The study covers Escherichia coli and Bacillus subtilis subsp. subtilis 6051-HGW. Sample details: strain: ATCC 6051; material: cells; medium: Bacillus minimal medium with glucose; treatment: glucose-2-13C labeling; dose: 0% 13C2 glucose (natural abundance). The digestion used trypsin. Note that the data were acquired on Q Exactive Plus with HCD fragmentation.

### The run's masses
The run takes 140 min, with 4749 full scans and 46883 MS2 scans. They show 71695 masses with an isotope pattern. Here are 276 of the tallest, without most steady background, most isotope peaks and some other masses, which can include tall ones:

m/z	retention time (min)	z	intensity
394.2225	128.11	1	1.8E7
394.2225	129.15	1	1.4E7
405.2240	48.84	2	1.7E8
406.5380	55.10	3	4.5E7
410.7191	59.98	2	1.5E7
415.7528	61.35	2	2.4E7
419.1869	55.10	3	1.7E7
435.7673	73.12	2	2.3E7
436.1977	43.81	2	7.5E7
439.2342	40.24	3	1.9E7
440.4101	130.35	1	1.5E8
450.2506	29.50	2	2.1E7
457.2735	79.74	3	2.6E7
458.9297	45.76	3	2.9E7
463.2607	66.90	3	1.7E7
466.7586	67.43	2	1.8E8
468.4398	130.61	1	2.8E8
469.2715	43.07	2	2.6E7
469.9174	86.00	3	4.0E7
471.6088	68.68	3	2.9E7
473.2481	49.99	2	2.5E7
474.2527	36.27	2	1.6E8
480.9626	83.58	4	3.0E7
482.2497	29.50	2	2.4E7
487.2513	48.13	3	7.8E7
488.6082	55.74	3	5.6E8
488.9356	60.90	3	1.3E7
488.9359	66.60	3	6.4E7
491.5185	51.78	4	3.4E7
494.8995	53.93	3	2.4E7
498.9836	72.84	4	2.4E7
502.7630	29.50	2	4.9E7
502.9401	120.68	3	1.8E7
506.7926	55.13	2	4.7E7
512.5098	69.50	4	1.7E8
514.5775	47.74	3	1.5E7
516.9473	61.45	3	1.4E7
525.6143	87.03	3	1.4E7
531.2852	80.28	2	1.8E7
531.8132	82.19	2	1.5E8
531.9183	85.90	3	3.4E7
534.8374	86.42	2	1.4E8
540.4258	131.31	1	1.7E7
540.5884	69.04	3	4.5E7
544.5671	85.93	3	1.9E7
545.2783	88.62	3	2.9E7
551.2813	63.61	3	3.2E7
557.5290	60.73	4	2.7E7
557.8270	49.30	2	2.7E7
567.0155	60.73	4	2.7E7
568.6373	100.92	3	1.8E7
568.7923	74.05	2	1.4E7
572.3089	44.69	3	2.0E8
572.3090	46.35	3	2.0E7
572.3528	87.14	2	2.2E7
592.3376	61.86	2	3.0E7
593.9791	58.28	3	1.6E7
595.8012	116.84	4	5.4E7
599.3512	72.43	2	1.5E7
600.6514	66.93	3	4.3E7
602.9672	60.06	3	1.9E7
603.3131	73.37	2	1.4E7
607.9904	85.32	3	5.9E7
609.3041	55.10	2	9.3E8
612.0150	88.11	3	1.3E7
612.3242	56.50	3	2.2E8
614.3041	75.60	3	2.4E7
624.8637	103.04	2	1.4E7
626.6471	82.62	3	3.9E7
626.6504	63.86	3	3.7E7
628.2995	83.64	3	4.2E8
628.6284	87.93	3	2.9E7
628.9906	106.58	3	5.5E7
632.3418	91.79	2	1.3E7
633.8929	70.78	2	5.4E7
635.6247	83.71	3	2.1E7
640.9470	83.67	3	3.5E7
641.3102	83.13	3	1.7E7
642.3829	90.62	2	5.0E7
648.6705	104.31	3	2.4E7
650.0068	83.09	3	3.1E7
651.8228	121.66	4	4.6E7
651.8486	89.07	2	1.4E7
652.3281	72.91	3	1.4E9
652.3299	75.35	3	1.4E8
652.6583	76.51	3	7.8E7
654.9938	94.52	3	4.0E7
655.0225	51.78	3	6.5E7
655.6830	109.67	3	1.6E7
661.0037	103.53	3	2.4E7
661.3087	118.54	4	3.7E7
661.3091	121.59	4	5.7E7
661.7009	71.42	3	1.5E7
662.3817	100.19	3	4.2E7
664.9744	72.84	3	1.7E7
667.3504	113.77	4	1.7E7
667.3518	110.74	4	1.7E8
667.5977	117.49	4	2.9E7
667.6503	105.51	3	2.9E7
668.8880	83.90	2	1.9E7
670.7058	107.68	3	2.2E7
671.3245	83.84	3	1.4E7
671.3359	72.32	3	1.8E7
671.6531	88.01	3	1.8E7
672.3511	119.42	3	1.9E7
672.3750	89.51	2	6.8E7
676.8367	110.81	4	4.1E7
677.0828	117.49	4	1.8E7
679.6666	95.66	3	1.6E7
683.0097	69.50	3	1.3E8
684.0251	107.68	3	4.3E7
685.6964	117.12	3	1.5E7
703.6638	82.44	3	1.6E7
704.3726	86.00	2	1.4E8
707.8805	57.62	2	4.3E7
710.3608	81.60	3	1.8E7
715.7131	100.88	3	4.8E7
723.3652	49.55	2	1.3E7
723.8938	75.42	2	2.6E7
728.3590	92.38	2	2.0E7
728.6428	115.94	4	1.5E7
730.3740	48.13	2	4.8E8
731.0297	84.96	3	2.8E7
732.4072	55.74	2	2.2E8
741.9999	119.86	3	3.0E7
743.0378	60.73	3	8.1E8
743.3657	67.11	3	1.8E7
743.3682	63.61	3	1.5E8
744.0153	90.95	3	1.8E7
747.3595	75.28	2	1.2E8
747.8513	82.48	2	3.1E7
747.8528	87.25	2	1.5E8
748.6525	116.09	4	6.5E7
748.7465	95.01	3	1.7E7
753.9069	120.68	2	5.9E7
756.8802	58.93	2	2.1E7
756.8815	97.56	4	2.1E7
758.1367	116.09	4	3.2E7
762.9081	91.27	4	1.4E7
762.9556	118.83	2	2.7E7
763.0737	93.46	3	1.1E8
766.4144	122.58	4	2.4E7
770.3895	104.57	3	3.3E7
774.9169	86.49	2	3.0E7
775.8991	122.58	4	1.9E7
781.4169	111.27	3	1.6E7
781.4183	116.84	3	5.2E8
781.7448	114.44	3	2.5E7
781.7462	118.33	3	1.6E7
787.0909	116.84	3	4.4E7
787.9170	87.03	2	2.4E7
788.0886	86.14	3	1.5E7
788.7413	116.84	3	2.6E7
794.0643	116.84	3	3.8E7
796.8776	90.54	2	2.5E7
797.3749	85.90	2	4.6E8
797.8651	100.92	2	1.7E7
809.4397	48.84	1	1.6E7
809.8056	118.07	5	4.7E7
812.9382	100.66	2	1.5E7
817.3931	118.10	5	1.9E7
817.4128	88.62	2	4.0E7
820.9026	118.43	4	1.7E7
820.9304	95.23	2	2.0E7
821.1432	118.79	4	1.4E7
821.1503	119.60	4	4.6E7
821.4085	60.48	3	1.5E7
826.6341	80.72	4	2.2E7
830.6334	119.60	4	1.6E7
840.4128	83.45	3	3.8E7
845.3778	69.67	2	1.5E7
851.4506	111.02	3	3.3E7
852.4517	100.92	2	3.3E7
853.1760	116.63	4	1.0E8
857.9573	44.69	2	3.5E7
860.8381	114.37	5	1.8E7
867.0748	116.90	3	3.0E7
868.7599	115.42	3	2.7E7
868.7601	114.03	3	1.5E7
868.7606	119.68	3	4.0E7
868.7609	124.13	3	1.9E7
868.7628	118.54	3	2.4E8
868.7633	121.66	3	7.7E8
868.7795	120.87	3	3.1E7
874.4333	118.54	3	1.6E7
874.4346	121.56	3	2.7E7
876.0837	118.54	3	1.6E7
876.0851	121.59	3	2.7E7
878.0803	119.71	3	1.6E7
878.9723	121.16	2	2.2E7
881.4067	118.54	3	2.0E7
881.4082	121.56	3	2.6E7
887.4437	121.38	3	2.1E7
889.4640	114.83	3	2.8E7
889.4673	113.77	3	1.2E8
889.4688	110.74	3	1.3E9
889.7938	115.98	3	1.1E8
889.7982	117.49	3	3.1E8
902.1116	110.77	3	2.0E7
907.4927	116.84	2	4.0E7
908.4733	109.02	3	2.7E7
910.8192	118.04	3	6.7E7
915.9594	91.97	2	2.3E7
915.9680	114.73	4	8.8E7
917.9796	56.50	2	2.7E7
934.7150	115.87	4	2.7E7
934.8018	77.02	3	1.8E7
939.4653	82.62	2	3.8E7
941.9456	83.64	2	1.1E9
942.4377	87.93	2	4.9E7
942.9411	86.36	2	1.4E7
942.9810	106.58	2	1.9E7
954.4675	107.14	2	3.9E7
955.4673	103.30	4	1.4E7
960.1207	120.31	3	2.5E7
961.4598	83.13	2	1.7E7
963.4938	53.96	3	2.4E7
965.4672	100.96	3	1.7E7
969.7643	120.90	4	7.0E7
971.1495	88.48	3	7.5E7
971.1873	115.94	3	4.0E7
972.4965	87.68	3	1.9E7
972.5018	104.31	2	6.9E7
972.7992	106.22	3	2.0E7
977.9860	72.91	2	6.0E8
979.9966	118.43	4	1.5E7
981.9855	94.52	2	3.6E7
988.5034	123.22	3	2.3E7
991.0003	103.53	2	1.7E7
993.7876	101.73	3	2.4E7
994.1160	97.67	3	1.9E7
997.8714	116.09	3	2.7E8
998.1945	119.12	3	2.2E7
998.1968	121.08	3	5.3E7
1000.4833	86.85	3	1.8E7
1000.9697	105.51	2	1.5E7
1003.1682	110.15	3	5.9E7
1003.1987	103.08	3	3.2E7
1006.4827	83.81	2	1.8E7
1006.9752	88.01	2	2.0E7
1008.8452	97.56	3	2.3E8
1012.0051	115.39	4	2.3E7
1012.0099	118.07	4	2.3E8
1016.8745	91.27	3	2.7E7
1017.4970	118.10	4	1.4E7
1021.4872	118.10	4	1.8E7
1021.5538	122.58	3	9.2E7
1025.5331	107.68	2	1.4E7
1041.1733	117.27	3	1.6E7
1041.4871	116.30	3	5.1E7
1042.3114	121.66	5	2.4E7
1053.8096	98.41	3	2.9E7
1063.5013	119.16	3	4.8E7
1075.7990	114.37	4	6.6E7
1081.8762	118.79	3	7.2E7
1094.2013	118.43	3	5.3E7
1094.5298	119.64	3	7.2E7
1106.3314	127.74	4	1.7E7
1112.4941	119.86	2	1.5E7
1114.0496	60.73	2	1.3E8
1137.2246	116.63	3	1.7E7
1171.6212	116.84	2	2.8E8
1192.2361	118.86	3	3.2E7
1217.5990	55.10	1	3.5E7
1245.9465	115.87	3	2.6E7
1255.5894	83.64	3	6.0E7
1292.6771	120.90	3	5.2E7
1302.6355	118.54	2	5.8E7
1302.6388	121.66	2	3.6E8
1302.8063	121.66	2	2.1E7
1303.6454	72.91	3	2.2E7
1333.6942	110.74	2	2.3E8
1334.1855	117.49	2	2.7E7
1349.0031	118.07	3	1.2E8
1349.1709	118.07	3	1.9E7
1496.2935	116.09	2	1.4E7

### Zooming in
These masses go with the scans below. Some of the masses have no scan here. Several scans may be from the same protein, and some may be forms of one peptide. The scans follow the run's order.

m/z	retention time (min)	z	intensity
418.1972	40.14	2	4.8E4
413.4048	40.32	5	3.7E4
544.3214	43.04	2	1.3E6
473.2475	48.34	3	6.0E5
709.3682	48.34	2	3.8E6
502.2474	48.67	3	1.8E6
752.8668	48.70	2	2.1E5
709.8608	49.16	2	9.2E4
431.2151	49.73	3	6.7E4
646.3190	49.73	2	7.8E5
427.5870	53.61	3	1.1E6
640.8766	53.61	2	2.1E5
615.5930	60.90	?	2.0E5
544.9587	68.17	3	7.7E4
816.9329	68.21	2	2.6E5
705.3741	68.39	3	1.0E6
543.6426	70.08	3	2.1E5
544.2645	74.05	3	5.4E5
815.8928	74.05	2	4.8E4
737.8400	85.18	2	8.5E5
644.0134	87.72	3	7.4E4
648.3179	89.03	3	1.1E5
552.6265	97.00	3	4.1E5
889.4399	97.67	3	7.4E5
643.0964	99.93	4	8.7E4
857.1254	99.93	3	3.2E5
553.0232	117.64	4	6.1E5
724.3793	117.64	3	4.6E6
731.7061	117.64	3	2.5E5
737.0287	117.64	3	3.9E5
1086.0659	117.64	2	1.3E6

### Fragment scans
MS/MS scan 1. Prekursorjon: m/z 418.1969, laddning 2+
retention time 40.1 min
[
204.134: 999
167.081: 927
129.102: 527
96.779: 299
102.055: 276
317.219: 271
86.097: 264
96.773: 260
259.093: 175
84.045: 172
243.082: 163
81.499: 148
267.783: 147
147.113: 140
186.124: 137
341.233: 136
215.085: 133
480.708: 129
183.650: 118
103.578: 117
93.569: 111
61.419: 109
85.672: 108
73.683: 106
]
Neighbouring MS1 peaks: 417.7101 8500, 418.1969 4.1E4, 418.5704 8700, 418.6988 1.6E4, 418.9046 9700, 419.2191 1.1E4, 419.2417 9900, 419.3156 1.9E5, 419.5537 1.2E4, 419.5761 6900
Candidate: EMEEIGK
Est. probability: 95%
Protein: Probable fructose-bisphosphate aldolase (fbaA, P13243)
What each peak is: imm E-H2O (84.045); imm L/I (86.097); a1 (102.055); y1-H2O (129.102); y1 (147.113); y2-H2O (186.124); y2 (204.134); b2-H2O (243.082); y3 (317.219)

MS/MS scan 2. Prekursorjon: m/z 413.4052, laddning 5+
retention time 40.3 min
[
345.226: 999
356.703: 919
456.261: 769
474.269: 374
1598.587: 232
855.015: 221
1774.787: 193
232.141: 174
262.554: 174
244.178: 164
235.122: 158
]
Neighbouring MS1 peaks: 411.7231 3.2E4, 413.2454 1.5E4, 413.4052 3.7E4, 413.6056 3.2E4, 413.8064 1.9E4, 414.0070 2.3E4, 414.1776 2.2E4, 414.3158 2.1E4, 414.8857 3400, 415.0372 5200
Candidate: GSEHPHEAQKPEVYELRG
Est. probability: 60%
Also possible: none of these (40%)
Protein: Large ribosomal subunit protein uL13 (rplM, P70974), if the peptide is right
What each peak is: y2 (232.141); y3 (345.226); y4-H2O (456.261); y4 (474.269)

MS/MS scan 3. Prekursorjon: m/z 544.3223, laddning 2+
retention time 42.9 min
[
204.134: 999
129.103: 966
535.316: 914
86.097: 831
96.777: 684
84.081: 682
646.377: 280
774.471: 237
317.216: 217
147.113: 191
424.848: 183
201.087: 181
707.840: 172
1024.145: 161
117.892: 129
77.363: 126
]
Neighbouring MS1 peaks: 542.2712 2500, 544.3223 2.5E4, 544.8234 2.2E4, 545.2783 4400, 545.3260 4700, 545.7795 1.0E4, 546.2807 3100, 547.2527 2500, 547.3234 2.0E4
Candidate: EAIKETVIGK
Est. probability: 99%
Protein: Probable fructose-bisphosphate aldolase (fbaA, P13243)
What each peak is: imm K-NH3 (84.081); imm L/I (86.097); y1-H2O (129.103); y1 (147.113); b2 (201.087); y2 (204.134); y3 (317.216); precursor-H2O++ (535.316); y6 (646.377); y7 (774.471)

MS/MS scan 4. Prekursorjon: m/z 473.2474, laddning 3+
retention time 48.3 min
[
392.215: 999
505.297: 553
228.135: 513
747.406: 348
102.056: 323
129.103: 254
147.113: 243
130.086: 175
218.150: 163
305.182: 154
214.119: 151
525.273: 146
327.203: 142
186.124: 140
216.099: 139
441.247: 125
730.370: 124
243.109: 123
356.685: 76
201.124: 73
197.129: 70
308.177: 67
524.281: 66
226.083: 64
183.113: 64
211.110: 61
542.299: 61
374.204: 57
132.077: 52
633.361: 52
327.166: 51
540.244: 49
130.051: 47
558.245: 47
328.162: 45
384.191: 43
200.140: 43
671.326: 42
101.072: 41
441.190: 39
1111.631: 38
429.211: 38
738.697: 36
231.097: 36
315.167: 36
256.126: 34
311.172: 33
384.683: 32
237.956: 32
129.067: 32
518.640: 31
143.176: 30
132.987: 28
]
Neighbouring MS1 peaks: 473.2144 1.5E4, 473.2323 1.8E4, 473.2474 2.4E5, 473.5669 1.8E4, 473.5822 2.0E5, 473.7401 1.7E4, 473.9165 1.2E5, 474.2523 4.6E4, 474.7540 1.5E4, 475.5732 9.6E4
Candidate: INVNTENQISSAK
Est. probability: 99%
Protein: Probable fructose-bisphosphate aldolase (fbaA, P13243)
What each peak is: imm Q (101.072); imm E (102.056); y1-H2O (129.103); y1-NH3 (130.086); y1 (147.113); int(NV-CO) (186.124); a2 (200.140); y2-NH3 (201.124); b2-NH3 (211.110); int(NV) (214.119); int(NT) (216.099); y2 (218.150); b2 (228.135); int(TE) (231.097); int(NQ) (243.109); y3 (305.182); y6-H2O++ (308.177); int(VNT) (315.167); b3 (327.203); int(NVN) (328.162); y7++ (374.204); y4 (392.215); int(NVNT) (429.211); b4 (441.247); y5 (505.297); b5-H2O (524.281); b5-NH3 (525.273); b5 (542.299); y6 (633.361); y7-NH3 (730.370); y7 (747.406)

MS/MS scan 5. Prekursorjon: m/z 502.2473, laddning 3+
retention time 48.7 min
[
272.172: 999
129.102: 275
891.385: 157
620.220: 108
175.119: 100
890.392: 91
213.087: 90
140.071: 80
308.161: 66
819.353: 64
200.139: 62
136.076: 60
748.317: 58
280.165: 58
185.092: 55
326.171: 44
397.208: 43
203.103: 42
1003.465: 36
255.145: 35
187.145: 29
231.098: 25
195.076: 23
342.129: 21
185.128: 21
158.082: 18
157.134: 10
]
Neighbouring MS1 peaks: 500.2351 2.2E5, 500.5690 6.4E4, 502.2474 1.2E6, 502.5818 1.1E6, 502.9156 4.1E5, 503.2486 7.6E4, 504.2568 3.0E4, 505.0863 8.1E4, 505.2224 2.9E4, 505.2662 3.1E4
Candidate: ETLAAKPDEYDPR
Est. probability: 90%
Protein: Probable fructose-bisphosphate aldolase (fbaA, P13243)
What each peak is: imm Y (136.076); int(LA-CO) (157.134); y1 (175.119); int(LA) (185.128); int(AK) (200.139); a2 (203.103); b2-H2O (213.087); b2 (231.098); y2-NH3 (255.145); y2 (272.172); b3-H2O (326.171); int(PDE) (342.129); b4-H2O (397.208); int(PDEYD) (620.220); y7 (891.385)

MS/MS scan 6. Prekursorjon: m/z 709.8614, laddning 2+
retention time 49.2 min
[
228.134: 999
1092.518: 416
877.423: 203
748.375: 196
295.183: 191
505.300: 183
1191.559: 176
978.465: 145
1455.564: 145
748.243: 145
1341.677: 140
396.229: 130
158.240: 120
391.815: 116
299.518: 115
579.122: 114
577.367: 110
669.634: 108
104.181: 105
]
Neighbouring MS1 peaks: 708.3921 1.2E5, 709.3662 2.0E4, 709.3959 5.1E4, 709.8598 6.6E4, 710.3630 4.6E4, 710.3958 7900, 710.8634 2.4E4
Candidate: INVNTEN(deam)QISSAK
Est. probability: 90%
Also possible: INVNTENQ(deam)ISSAK (10%)
Protein: Probable fructose-bisphosphate aldolase (fbaA, P13243)
What each peak is under the best match: b2 (228.134); y5 (505.300); y7 (748.375); y8 (877.423); y9 (978.465); y10 (1092.518)

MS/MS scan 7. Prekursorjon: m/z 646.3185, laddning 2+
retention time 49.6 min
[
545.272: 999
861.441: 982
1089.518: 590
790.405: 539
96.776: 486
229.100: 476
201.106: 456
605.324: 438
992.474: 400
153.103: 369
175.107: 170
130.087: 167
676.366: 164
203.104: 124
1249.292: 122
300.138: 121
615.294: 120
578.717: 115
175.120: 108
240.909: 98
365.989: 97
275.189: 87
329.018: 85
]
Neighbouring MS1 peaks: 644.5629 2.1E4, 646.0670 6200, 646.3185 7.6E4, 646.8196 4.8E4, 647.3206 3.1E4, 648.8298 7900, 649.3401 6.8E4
Candidate: TTPMANASTIER
Est. probability: 99%
Protein: Large ribosomal subunit protein uL13 (rplM, P70974)
What each peak is: a2 (175.107); y1 (175.120); int(PM-CO) (201.106); b2 (203.104); int(PM) (229.100); int(PMA) (300.138); y10++ (545.272); y5 (605.324); y6 (676.366); y7 (790.405); y8 (861.441); y9 (992.474); y10 (1089.518)

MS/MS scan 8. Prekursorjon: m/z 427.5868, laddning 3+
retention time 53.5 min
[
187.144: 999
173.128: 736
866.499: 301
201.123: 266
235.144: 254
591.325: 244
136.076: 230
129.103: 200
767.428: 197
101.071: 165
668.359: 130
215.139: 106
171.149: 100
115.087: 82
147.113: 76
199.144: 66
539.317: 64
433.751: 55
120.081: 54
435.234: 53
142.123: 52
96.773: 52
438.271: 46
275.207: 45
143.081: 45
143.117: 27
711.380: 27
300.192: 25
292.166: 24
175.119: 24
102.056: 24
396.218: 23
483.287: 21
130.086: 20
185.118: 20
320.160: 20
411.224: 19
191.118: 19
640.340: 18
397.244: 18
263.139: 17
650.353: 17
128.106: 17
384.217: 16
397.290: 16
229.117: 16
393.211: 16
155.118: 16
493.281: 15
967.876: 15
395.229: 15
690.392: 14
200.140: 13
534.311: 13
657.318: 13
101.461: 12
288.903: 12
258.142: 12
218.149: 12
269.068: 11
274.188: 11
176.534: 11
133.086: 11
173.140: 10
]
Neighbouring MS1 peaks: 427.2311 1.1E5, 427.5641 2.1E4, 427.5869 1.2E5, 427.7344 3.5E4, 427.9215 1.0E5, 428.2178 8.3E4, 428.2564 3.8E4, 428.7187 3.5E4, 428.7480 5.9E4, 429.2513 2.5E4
Candidate: TITVVVETYKK
Est. probability: 99%
Protein: Small ribosomal subunit protein uS17 (rpsQ, P12874)
What each peak is: imm E (102.056); y1-H2O (129.103); y1-NH3 (130.086); imm Y (136.076); y1 (147.113); int(VV-CO) (171.149); int(TV-CO) (173.128); a2 (187.144); int(VV) (199.144); int(TV) (201.123); b2 (215.139); int(VE) (229.117); y2 (275.207); int(YK) (292.166); int(TVV) (300.192); y6++ (384.217); int(TYK) (393.211); b4-H2O (397.244); y7++ (433.751); y3 (438.271); y8++ (483.287); y4 (539.317); y5-H2O (650.353); y5 (668.359); y6 (767.428); y7 (866.499)
Looks chimeric with: YVGVPYR, charge 2, m/z 427.23; its peaks: y1 (175.119); b2 (263.139); b3 (320.160); y3 (435.234); y5 (591.325); y6 (690.392)

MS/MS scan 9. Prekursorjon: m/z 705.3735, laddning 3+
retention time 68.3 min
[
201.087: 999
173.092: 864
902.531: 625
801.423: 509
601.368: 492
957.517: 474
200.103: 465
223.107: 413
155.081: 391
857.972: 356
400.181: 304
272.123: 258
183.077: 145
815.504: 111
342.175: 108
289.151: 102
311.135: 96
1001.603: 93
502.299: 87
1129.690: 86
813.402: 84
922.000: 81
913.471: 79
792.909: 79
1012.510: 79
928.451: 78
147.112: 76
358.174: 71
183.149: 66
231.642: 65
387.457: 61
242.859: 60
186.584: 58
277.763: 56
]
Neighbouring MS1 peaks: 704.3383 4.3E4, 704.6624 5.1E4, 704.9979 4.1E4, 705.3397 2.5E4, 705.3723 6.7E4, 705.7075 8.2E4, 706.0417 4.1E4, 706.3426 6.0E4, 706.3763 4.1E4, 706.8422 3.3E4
Candidate: AEAQINENDKVSTIVNQIK
Est. probability: 99%
Protein: Uncharacterized protein YmcA (ymcA, O31779)
What each peak is: y1 (147.112); a2 (173.092); b2-H2O (183.077); int(AQ) (200.103); b2 (201.087); b3 (272.123); int(VNQ) (342.175); int(NDK) (358.174); b4 (400.181); y4 (502.299); y5 (601.368); y14-NH3++ (792.909); y14++ (801.423); y7 (815.504); y15++ (857.972); y8 (902.531); y16-NH3++ (913.471); y16++ (922.000); y17++ (957.517); y9 (1001.603); y10 (1129.690)

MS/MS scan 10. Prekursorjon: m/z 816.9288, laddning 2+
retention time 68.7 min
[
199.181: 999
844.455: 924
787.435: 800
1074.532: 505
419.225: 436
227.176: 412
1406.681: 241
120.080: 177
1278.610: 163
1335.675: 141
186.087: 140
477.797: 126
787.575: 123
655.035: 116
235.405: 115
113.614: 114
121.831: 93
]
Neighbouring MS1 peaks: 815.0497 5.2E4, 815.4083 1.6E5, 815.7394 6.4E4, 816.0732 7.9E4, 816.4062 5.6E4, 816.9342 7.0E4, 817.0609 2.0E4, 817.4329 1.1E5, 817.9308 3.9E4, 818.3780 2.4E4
Candidate: LIAGGFTEGPTAVNSAK
Est. probability: 90%
Protein: Ferredoxin--NADP reductase 1 (ycgT, O31475)
What each peak is: imm F (120.080); int(AGG) (186.087); a2 (199.181); b2 (227.176); y4 (419.225); y8 (787.435); y9 (844.455); y11 (1074.532); y13 (1278.610); y14 (1335.675); y15 (1406.681)

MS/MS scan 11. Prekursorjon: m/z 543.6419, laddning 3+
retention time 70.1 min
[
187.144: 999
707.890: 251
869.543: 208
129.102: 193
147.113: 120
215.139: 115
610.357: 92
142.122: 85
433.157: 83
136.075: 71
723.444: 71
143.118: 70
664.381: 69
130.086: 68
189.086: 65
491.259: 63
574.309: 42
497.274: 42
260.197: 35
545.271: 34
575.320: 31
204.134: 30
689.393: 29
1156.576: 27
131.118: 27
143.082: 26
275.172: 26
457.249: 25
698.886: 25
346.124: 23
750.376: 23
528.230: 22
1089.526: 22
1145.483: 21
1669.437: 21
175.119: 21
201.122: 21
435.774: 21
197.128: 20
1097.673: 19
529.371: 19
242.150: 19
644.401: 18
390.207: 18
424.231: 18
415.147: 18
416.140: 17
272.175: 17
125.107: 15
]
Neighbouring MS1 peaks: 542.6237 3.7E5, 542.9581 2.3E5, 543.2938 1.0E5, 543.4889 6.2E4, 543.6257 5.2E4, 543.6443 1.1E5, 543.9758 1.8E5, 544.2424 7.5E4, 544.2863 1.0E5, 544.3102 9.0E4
Candidate: TISTEDLPKDGVLIK
Est. probability: 99%
Protein: Putative quinone oxidoreductase YhfP (yhfP, O07615)
What each peak is: y1-H2O (129.102); y1-NH3 (130.086); y1 (147.113); y3++ (187.144); int(ST) (189.086); b2-H2O (197.128); int(IS) (201.122); b2 (215.139); y2 (260.197); int(TED) (346.124); int(STED) (433.157); int(PKDGV) (497.274); y5 (529.371); int(PKDGVL) (610.357); y6 (644.401); y12++ (664.381); y13-H2O++ (698.886); y13++ (707.890); y8 (869.543); y10 (1097.673)

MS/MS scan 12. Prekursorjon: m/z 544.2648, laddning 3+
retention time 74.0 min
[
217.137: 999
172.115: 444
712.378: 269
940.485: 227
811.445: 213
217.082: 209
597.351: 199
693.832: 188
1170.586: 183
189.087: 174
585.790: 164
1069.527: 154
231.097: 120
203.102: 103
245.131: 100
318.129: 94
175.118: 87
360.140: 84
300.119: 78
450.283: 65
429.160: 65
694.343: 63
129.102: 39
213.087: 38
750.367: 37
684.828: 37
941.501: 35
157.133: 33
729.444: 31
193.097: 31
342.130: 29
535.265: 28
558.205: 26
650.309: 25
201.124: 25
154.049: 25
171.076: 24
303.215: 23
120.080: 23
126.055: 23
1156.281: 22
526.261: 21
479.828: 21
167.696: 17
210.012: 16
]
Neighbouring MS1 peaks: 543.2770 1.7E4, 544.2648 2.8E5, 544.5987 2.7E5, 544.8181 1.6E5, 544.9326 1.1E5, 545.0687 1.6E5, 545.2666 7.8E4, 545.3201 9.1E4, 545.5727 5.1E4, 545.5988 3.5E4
Candidate: MISETEEVDFFKR
Est. probability: 99%
Protein: Uncharacterized protein YmcA (ymcA, O31779)
What each peak is: imm F (120.080); y1 (175.118); int(SE-CO) (189.087); int(IS) (201.124); int(ET-CO) (203.102); int(ET-H2O) (213.087); int(SE) (217.082); a2 (217.137); int(ET) (231.097); b2 (245.131); int(SET-H2O) (300.119); y2 (303.215); int(SET) (318.129); int(ETE-H2O) (342.130); int(ETE) (360.140); y3 (450.283); y8-H2O++ (526.261); y8++ (535.265); y9++ (585.790); y4 (597.351); y10++ (650.309); y11-H2O++ (684.828); y11++ (693.832); y5 (712.378); y12++ (750.367); y6 (811.445); y7 (940.485); y8 (1069.527); y9 (1170.586)

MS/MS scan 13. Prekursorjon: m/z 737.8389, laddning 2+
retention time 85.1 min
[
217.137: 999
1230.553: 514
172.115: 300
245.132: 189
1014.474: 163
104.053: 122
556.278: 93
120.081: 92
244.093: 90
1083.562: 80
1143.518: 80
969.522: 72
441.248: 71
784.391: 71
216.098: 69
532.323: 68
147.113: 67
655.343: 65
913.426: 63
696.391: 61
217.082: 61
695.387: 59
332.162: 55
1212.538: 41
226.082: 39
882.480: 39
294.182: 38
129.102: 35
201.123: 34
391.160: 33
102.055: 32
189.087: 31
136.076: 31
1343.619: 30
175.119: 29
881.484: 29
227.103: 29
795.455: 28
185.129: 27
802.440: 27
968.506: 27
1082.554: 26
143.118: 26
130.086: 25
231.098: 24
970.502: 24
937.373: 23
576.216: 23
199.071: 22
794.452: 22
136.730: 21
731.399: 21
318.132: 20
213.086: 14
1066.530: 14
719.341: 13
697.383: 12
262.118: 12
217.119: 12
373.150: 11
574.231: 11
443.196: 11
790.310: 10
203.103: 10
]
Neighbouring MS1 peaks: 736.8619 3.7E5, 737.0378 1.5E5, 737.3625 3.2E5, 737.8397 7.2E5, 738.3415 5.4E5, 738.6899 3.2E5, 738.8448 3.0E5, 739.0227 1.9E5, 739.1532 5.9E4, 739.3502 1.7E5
Against scan 12, this peptide measures about 156.11 Da lighter. Shared peaks include scan 12's b2. Moved by the same mass: that scan's y3 to 294.182 (y2 here), y4 to 441.248 (y3 here), y5 to 556.278 (y4 here), y6 to 655.343 (y5 here), y7 to 784.391 (y6 here).
Candidate: MISETEEVDFFK
Est. probability: 99%
Protein: Uncharacterized protein YmcA (ymcA, O31779)
What each peak is: imm E (102.055); imm M (104.053); imm F (120.081); y1-H2O (129.102); y1-NH3 (130.086); y1 (147.113); int(SE-CO) (189.087); int(SE-H2O) (199.071); int(IS) (201.123); int(ET-CO) (203.103); int(ET-H2O) (213.086); int(SE) (217.082); a2 (217.137); int(ET) (231.098); b2 (245.132); y2 (294.182); b3 (332.162); y3 (441.248); b4-H2O (443.196); y4 (556.278); y5 (655.343); y6 (784.391); y7 (913.426); y8 (1014.474); y9 (1143.518); y10-H2O (1212.538); y10 (1230.553); y11 (1343.619)
Looks chimeric with: NEFNSSVYPFIR, charge 2, m/z 736.86; its peaks: y1 (175.119); b2 (244.093); b3 (391.160); y4 (532.323); y5 (695.387); y6 (794.452); y7 (881.484); y9 (1082.554)

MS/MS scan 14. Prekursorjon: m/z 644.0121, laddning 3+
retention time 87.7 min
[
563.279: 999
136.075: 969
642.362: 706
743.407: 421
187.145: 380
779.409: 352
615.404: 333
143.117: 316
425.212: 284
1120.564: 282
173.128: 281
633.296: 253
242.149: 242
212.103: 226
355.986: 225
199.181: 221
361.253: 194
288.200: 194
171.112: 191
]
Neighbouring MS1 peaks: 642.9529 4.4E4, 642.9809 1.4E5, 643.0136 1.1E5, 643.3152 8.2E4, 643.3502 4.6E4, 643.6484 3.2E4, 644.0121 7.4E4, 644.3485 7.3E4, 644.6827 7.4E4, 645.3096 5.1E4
Candidate: unknown

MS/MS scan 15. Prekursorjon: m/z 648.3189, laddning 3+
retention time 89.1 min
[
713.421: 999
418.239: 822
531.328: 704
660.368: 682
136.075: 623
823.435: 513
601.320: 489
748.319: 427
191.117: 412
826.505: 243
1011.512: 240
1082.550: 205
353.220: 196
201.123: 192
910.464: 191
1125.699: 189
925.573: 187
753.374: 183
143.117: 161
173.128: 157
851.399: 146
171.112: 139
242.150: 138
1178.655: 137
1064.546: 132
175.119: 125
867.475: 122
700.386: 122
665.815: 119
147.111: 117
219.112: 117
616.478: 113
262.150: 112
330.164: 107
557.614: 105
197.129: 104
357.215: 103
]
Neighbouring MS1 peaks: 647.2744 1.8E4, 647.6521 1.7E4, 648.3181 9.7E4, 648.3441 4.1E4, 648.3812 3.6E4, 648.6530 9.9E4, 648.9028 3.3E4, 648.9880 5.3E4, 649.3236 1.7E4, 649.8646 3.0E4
Candidate: FAEGDEVIATSYELGVSR
Est. probability: 99%
Protein: Putative quinone oxidoreductase YhfP (yhfP, O07615)
What each peak is: imm Y (136.075); int(LG-CO) (143.117); int(LG) (171.112); y1 (175.119); a2 (191.117); b2 (219.112); y2 (262.150); int(LGVS) (357.215); y4 (418.239); y5 (531.328); y6 (660.368); b7 (748.319); y7 (823.435); y8 (910.464); y9 (1011.512); y10-H2O (1064.546); y10 (1082.550)

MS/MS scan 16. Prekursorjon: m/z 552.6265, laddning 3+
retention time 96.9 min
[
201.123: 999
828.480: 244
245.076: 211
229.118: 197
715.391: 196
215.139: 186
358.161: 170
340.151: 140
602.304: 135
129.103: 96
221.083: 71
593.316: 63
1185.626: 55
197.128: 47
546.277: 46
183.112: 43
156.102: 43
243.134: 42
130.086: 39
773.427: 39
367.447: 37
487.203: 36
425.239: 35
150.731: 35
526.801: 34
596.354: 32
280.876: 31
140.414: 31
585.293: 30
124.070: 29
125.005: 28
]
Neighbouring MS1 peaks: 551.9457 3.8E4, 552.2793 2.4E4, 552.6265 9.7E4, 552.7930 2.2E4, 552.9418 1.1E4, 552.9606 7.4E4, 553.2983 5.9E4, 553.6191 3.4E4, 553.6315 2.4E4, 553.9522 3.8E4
Candidate: DIEIDELIINHGFK
Est. probability: 90%
Protein: Ferredoxin--NADP reductase 1 (ycgT, O31475)
What each peak is: y1-H2O (129.103); y1-NH3 (130.086); a2 (201.123); int(IE-CO) (215.139); b2 (229.118); int(IE) (243.134); int(DE) (245.076); b3-H2O (340.151); b3 (358.161); int(EIDE) (487.203); y9-H2O++ (526.801); y10++ (593.316); y5 (602.304); y6 (715.391); y7 (828.480); y10 (1185.626)

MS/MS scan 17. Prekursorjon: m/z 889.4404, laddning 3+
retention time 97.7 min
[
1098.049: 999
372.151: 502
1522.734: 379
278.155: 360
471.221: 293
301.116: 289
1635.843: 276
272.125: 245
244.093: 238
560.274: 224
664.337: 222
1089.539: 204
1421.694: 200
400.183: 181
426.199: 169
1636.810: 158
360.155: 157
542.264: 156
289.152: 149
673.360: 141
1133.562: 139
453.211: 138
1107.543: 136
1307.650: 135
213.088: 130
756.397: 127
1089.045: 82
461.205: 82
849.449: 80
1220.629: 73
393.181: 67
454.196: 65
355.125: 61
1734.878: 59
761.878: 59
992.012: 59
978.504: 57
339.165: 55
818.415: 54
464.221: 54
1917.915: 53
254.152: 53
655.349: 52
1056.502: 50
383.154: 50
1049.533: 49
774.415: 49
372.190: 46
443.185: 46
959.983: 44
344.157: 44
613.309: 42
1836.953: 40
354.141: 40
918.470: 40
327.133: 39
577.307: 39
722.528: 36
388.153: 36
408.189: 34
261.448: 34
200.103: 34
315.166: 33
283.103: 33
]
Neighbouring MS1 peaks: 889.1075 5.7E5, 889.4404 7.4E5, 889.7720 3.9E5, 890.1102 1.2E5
Candidate: none found

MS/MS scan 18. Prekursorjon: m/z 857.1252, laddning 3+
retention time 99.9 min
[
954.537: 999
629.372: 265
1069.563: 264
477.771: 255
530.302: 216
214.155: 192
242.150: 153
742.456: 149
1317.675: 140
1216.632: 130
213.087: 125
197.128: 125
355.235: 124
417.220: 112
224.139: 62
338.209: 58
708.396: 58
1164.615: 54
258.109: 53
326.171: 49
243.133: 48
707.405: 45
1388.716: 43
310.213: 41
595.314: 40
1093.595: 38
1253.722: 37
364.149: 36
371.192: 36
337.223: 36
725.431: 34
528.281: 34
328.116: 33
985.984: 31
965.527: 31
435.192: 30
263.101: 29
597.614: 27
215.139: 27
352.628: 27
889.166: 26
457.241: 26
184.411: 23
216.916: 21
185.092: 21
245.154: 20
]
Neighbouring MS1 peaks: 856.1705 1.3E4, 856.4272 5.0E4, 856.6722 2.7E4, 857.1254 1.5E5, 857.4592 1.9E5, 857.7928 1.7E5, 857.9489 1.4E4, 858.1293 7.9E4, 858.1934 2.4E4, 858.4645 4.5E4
Candidate: QLIEQLKEQAATFDPDIVLNQR
Est. probability: 99%
Protein: Ferredoxin--NADP reductase 1 (ycgT, O31475)
What each peak is: int(DP-CO) (185.092); int(DP) (213.087); a2 (214.155); int(IE-CO) (215.139); b2-H2O (224.139); b2 (242.150); int(IE) (243.133); int(EQ) (258.109); int(FD) (263.101); int(PDI) (326.171); int(DPD) (328.116); b3-H2O (337.223); b3-NH3 (338.209); b3 (355.235); int(TFD) (364.149); int(IEQ) (371.192); y3 (417.220); int(KEQA) (457.241); y8++ (477.771); y4 (530.302); b5-NH3 (595.314); y5 (629.372); b6-H2O (707.405); b6-NH3 (708.396); y6 (742.456); y8 (954.537); b8-NH3 (965.527); y9 (1069.563); b9-NH3 (1093.595); y20++ (1164.615); y10 (1216.632); y11 (1317.675); y12 (1388.716)

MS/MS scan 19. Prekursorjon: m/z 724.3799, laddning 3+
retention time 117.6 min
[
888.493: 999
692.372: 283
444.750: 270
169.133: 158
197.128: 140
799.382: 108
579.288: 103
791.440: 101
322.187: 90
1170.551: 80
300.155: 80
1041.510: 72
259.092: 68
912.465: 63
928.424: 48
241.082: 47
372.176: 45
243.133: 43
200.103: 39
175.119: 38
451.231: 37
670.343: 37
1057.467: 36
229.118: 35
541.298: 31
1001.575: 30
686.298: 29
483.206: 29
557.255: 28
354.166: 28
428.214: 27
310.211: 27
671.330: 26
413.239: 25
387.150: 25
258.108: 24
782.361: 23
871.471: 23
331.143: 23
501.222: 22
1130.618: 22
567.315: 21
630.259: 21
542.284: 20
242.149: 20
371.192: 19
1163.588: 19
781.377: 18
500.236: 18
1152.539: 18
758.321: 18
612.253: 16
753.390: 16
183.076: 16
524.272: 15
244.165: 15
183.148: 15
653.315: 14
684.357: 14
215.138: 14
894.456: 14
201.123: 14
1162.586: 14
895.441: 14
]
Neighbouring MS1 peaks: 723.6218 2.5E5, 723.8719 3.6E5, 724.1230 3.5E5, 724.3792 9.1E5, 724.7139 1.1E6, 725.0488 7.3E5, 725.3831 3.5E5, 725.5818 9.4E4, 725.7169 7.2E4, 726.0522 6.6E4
Candidate: IDALQEELEEIPVIQEFR
Est. probability: 99%
Protein: Uncharacterized protein YmcA (ymcA, O31779)
What each peak is: int(PV-CO) (169.133); y1 (175.119); int(PV) (197.128); a2 (201.123); int(EL-CO) (215.138); b2 (229.118); int(EE-H2O) (241.082); int(LQ) (242.149); int(EL) (243.133); int(QE) (258.108); int(EE) (259.092); b3 (300.155); int(IPV) (310.211); y2 (322.187); int(EEL-H2O) (354.166); int(LQE) (371.192); int(EEL) (372.176); int(QEE) (387.150); b4 (413.239); int(DALQ) (428.214); y7++ (444.750); y3 (451.231); int(LQEE) (500.236); int(EELE) (501.222); b5-NH3 (524.272); b5 (541.298); int(PVIQE) (567.315); y4 (579.288); b6-NH3 (653.315); b6 (670.343); y5 (692.372); b7-H2O (781.377); b7-NH3 (782.361); y6 (791.440); b7 (799.382); y7-NH3 (871.471); y7 (888.493); b8-H2O (894.456); b8-NH3 (895.441); b8 (912.465); y8 (1001.575); b9 (1041.510); y9 (1130.618); b10-H2O (1152.539); b10 (1170.551)

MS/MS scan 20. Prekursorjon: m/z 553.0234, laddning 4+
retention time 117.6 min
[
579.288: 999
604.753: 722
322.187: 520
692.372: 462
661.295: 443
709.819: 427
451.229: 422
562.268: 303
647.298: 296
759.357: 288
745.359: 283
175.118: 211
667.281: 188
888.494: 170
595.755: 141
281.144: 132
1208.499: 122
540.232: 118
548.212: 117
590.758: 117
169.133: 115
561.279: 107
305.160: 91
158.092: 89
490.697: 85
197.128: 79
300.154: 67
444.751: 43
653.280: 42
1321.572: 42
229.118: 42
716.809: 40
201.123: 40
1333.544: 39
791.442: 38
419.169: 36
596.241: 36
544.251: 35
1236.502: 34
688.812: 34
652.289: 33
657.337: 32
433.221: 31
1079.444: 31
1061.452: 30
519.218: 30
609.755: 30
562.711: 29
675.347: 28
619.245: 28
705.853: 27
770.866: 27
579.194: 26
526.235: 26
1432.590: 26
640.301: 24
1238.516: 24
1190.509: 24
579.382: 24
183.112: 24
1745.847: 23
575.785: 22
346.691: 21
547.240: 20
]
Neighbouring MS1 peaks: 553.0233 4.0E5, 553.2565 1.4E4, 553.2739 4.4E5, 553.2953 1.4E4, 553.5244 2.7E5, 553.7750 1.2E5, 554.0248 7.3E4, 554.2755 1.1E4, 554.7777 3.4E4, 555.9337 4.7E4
Compared with scan 19, the neutral mass is about 37.95 Da heavier. Recurring here: that scan's y1, y2, y3, y4, y5, y6, y7 and y7++. Shifted by that mass: scan 19's b9 to 1079.444, b10 to 1208.499.
Candidate: IDALQEELEEIPVIQEFR and a calcium ion in place of two protons (+37.947 Da), position not fixed by the fragments
Est. probability: 90%
Protein: Uncharacterized protein YmcA (ymcA, O31779)
What each peak is: y1-NH3 (158.092); int(PV-CO) (169.133); y1 (175.118); int(PV) (197.128); a2 (201.123); b2 (229.118); y4-H2O++ (281.144); b3 (300.154); y2-NH3 (305.160); y2 (322.187); y5++ (346.691); y3-H2O (433.221); y7++ (444.751); y3 (451.229); y4-H2O (561.279); y4-NH3 (562.268); y4 (579.288); y5-NH3 (675.347); y5 (692.372); y6 (791.442); y7 (888.494); b9-H2O (1061.452); b9 (1079.444); b10 (1208.499); b11 (1321.572)

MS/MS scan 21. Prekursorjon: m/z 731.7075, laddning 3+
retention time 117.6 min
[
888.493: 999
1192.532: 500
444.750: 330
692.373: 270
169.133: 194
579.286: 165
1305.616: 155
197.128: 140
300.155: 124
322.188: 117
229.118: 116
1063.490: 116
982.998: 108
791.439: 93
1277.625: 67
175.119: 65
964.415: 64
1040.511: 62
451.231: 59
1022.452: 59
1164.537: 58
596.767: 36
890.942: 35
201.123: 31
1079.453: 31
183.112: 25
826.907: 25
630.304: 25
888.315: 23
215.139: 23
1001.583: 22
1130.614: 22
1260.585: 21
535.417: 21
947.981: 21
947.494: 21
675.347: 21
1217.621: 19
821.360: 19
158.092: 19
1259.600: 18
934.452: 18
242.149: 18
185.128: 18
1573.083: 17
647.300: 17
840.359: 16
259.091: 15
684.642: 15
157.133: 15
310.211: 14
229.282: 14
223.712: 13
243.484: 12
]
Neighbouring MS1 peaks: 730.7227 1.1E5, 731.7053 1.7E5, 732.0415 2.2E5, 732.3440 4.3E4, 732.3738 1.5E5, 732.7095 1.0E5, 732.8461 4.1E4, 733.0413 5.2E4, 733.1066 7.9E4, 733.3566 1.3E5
Against scan 19, the neutral mass is about 21.98 Da heavier. The peaks in common include scan 19's y3, y4, y5, y6, y7, y7++, y8 and y9. Moved by the same mass: scan 19's b7 to 821.360, b8 to 934.452, b9 to 1063.490, b10 to 1192.532.
Candidate: IDALQEELEEIPVIQEFR with a sodium ion in place of a proton (+21.982 Da); the site is not settled
Est. probability: 90%
Protein: Uncharacterized protein YmcA (ymcA, O31779)
What each peak is: int(AL-CO) (157.133); y1-NH3 (158.092); int(PV-CO) (169.133); y1 (175.119); int(AL) (185.128); int(PV) (197.128); a2 (201.123); b2 (229.118); int(LQ) (242.149); int(EE) (259.091); b3 (300.155); int(IPV) (310.211); y2 (322.188); y7++ (444.750); y3 (451.231); y4 (579.286); y5-NH3 (675.347); y5 (692.373); y6 (791.439); b7 (821.360); y13++ (826.907); y7 (888.493); y14++ (890.942); b8 (934.452); y16++ (982.998); y8 (1001.583); y17++ (1040.511); b9 (1063.490); y9 (1130.614); a10 (1164.537); b10 (1192.532); a11 (1277.625); b11 (1305.616)

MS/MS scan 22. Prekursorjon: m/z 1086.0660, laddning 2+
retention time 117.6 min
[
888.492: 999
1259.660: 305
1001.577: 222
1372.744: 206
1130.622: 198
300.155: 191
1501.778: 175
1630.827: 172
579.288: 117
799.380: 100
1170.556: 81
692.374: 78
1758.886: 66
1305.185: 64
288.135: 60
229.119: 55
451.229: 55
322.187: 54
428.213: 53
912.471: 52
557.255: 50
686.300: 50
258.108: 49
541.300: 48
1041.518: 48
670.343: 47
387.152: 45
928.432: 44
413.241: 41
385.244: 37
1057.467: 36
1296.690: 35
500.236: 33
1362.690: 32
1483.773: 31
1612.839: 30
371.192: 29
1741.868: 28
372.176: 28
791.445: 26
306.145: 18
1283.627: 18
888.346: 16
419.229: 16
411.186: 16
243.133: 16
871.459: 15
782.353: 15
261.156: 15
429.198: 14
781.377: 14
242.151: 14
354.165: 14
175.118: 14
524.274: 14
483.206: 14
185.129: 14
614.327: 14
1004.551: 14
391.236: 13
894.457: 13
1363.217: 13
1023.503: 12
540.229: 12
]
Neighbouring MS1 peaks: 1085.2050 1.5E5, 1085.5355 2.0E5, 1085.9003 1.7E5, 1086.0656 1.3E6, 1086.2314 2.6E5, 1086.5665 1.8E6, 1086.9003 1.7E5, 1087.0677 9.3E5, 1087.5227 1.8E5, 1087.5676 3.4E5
Same neutral mass as scan 19, at another charge and at about the same time. Shared peaks include that scan's y2, y3, y4, y5, y6, y7, y8 and y9.
Candidate: IDALQEELEEIPVIQEFR
Est. probability: 99%
Protein: Uncharacterized protein YmcA (ymcA, O31779)
What each peak is: y1 (175.118); int(AL) (185.129); b2 (229.119); int(LQ) (242.151); int(EL) (243.133); int(QE) (258.108); b3 (300.155); y2 (322.187); int(EEL-H2O) (354.165); int(LQE) (371.192); int(EEL) (372.176); a4 (385.244); int(QEE) (387.152); b4 (413.241); int(DALQ) (428.213); y3 (451.229); int(LQEE) (500.236); b5-NH3 (524.274); b5 (541.300); y4 (579.288); b6 (670.343); y5 (692.374); b7-H2O (781.377); b7-NH3 (782.353); y6 (791.445); b7 (799.380); y7-NH3 (871.459); y7 (888.492); b8-H2O (894.457); b8 (912.471); y8 (1001.577); b9-H2O (1023.503); b9 (1041.518); y9 (1130.622); b10 (1170.556); y10 (1259.660); b11 (1283.627); b12-H2O (1362.690); y11 (1372.744); y12-H2O (1483.773); y12 (1501.778); y13-H2O (1612.839); y13 (1630.827); y14-NH3 (1741.868); y14 (1758.886)

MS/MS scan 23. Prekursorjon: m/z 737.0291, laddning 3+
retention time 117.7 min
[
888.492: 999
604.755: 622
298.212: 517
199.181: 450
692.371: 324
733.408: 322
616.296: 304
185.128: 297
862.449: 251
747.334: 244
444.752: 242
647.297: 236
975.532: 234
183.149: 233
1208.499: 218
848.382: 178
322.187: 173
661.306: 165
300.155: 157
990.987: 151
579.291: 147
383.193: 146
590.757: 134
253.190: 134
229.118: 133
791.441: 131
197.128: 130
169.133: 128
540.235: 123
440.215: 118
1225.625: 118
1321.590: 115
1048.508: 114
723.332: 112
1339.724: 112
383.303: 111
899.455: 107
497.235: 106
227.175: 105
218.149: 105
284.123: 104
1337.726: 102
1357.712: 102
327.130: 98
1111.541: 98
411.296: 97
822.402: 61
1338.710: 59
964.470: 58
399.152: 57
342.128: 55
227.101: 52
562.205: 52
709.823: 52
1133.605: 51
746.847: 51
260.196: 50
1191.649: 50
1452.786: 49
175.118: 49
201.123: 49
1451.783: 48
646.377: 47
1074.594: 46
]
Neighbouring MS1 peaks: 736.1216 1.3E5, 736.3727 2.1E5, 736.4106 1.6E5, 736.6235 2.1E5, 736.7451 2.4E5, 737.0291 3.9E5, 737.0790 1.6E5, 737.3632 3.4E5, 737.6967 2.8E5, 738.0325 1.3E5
The same neutral mass as scan 20, in a different charge state and at about the same time. The peaks in common include that scan's b11, y1, y2, y4, y5, y6, y7 and y7++.
Candidate: IDALQEELEEIPVIQEFR with a calcium ion in place of two protons (+37.947 Da) (unlocalised)
Est. probability: 90%
Protein: Uncharacterized protein YmcA (ymcA, O31779)
What each peak is: y1 (175.118); a2 (201.123); b2 (229.118); b3 (300.155); y2 (322.187); y7++ (444.752); y4 (579.291); y5 (692.371); y6 (791.441); y7 (888.492); y16++ (990.987); b10 (1208.499); b11 (1321.590)

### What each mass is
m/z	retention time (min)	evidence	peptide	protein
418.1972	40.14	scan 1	EMEEIGK	fbaA
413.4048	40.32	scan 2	GSEHPHEAQKPEVYELRG (uncertain)	rplM, if the peptide is right
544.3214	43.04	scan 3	EAIKETVIGK	fbaA
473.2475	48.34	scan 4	INVNTENQISSAK	fbaA
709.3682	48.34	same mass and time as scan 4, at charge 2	INVNTENQISSAK	fbaA
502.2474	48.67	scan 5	ETLAAKPDEYDPR	fbaA
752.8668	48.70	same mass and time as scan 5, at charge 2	ETLAAKPDEYDPR	fbaA
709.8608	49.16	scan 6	INVNTEN(deam)QISSAK (site uncertain)	fbaA
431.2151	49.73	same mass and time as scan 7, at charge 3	TTPMANASTIER	rplM
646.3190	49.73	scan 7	TTPMANASTIER	rplM
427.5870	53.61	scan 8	TITVVVETYKK	rpsQ
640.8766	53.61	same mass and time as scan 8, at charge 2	TITVVVETYKK	rpsQ
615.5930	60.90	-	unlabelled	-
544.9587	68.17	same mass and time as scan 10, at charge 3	LIAGGFTEGPTAVNSAK	ycgT
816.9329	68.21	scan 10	LIAGGFTEGPTAVNSAK	ycgT
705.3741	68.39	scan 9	AEAQINENDKVSTIVNQIK	ymcA
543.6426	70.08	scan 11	TISTEDLPKDGVLIK	yhfP
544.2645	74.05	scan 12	MISETEEVDFFKR	ymcA
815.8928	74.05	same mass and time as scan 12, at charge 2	MISETEEVDFFKR	ymcA
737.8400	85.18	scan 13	MISETEEVDFFK	ymcA
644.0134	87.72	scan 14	unlabelled	-
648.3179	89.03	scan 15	FAEGDEVIATSYELGVSR	yhfP
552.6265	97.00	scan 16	DIEIDELIINHGFK	ycgT
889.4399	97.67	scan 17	unlabelled	-
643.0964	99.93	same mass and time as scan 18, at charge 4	QLIEQLKEQAATFDPDIVLNQR	ycgT
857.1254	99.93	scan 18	QLIEQLKEQAATFDPDIVLNQR	ycgT
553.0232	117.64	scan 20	IDALQEELEEIPVIQEFR + a calcium ion in place of two protons (+37.947 Da) (site open)	ymcA
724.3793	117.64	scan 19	IDALQEELEEIPVIQEFR	ymcA
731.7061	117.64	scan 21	IDALQEELEEIPVIQEFR plus a sodium ion in place of a proton (+21.982 Da), site not determined	ymcA
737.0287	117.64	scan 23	IDALQEELEEIPVIQEFR plus a calcium ion in place of two protons (+37.947 Da), site not determined	ymcA
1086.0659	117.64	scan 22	IDALQEELEEIPVIQEFR	ymcA

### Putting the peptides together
- Scans 1, 3, 4, 5 and 6: 4 peptides of Probable fructose-bisphosphate aldolase (fbaA, P13243). These scans cover residues 194-200, 230-242, 246-258 and 266-275 of its 285 residues.
- Scans 9, 12, 13, 19, 20, 21, 22 and 23: 4 peptides of Uncharacterized protein YmcA (ymcA, O31779). These scans cover residues 19-50 and 75-92 of its 143 residues.
- Scans 10, 16 and 18: 3 peptides of Ferredoxin--NADP reductase 1 (ycgT, O31475). These scans cover residues 68-89, 238-251 and 297-313 of its 336 residues.
- Scans 11 and 15: 2 peptides of Putative quinone oxidoreductase YhfP (yhfP, O07615). These scans cover residues 23-37 and 81-98 of its 330 residues.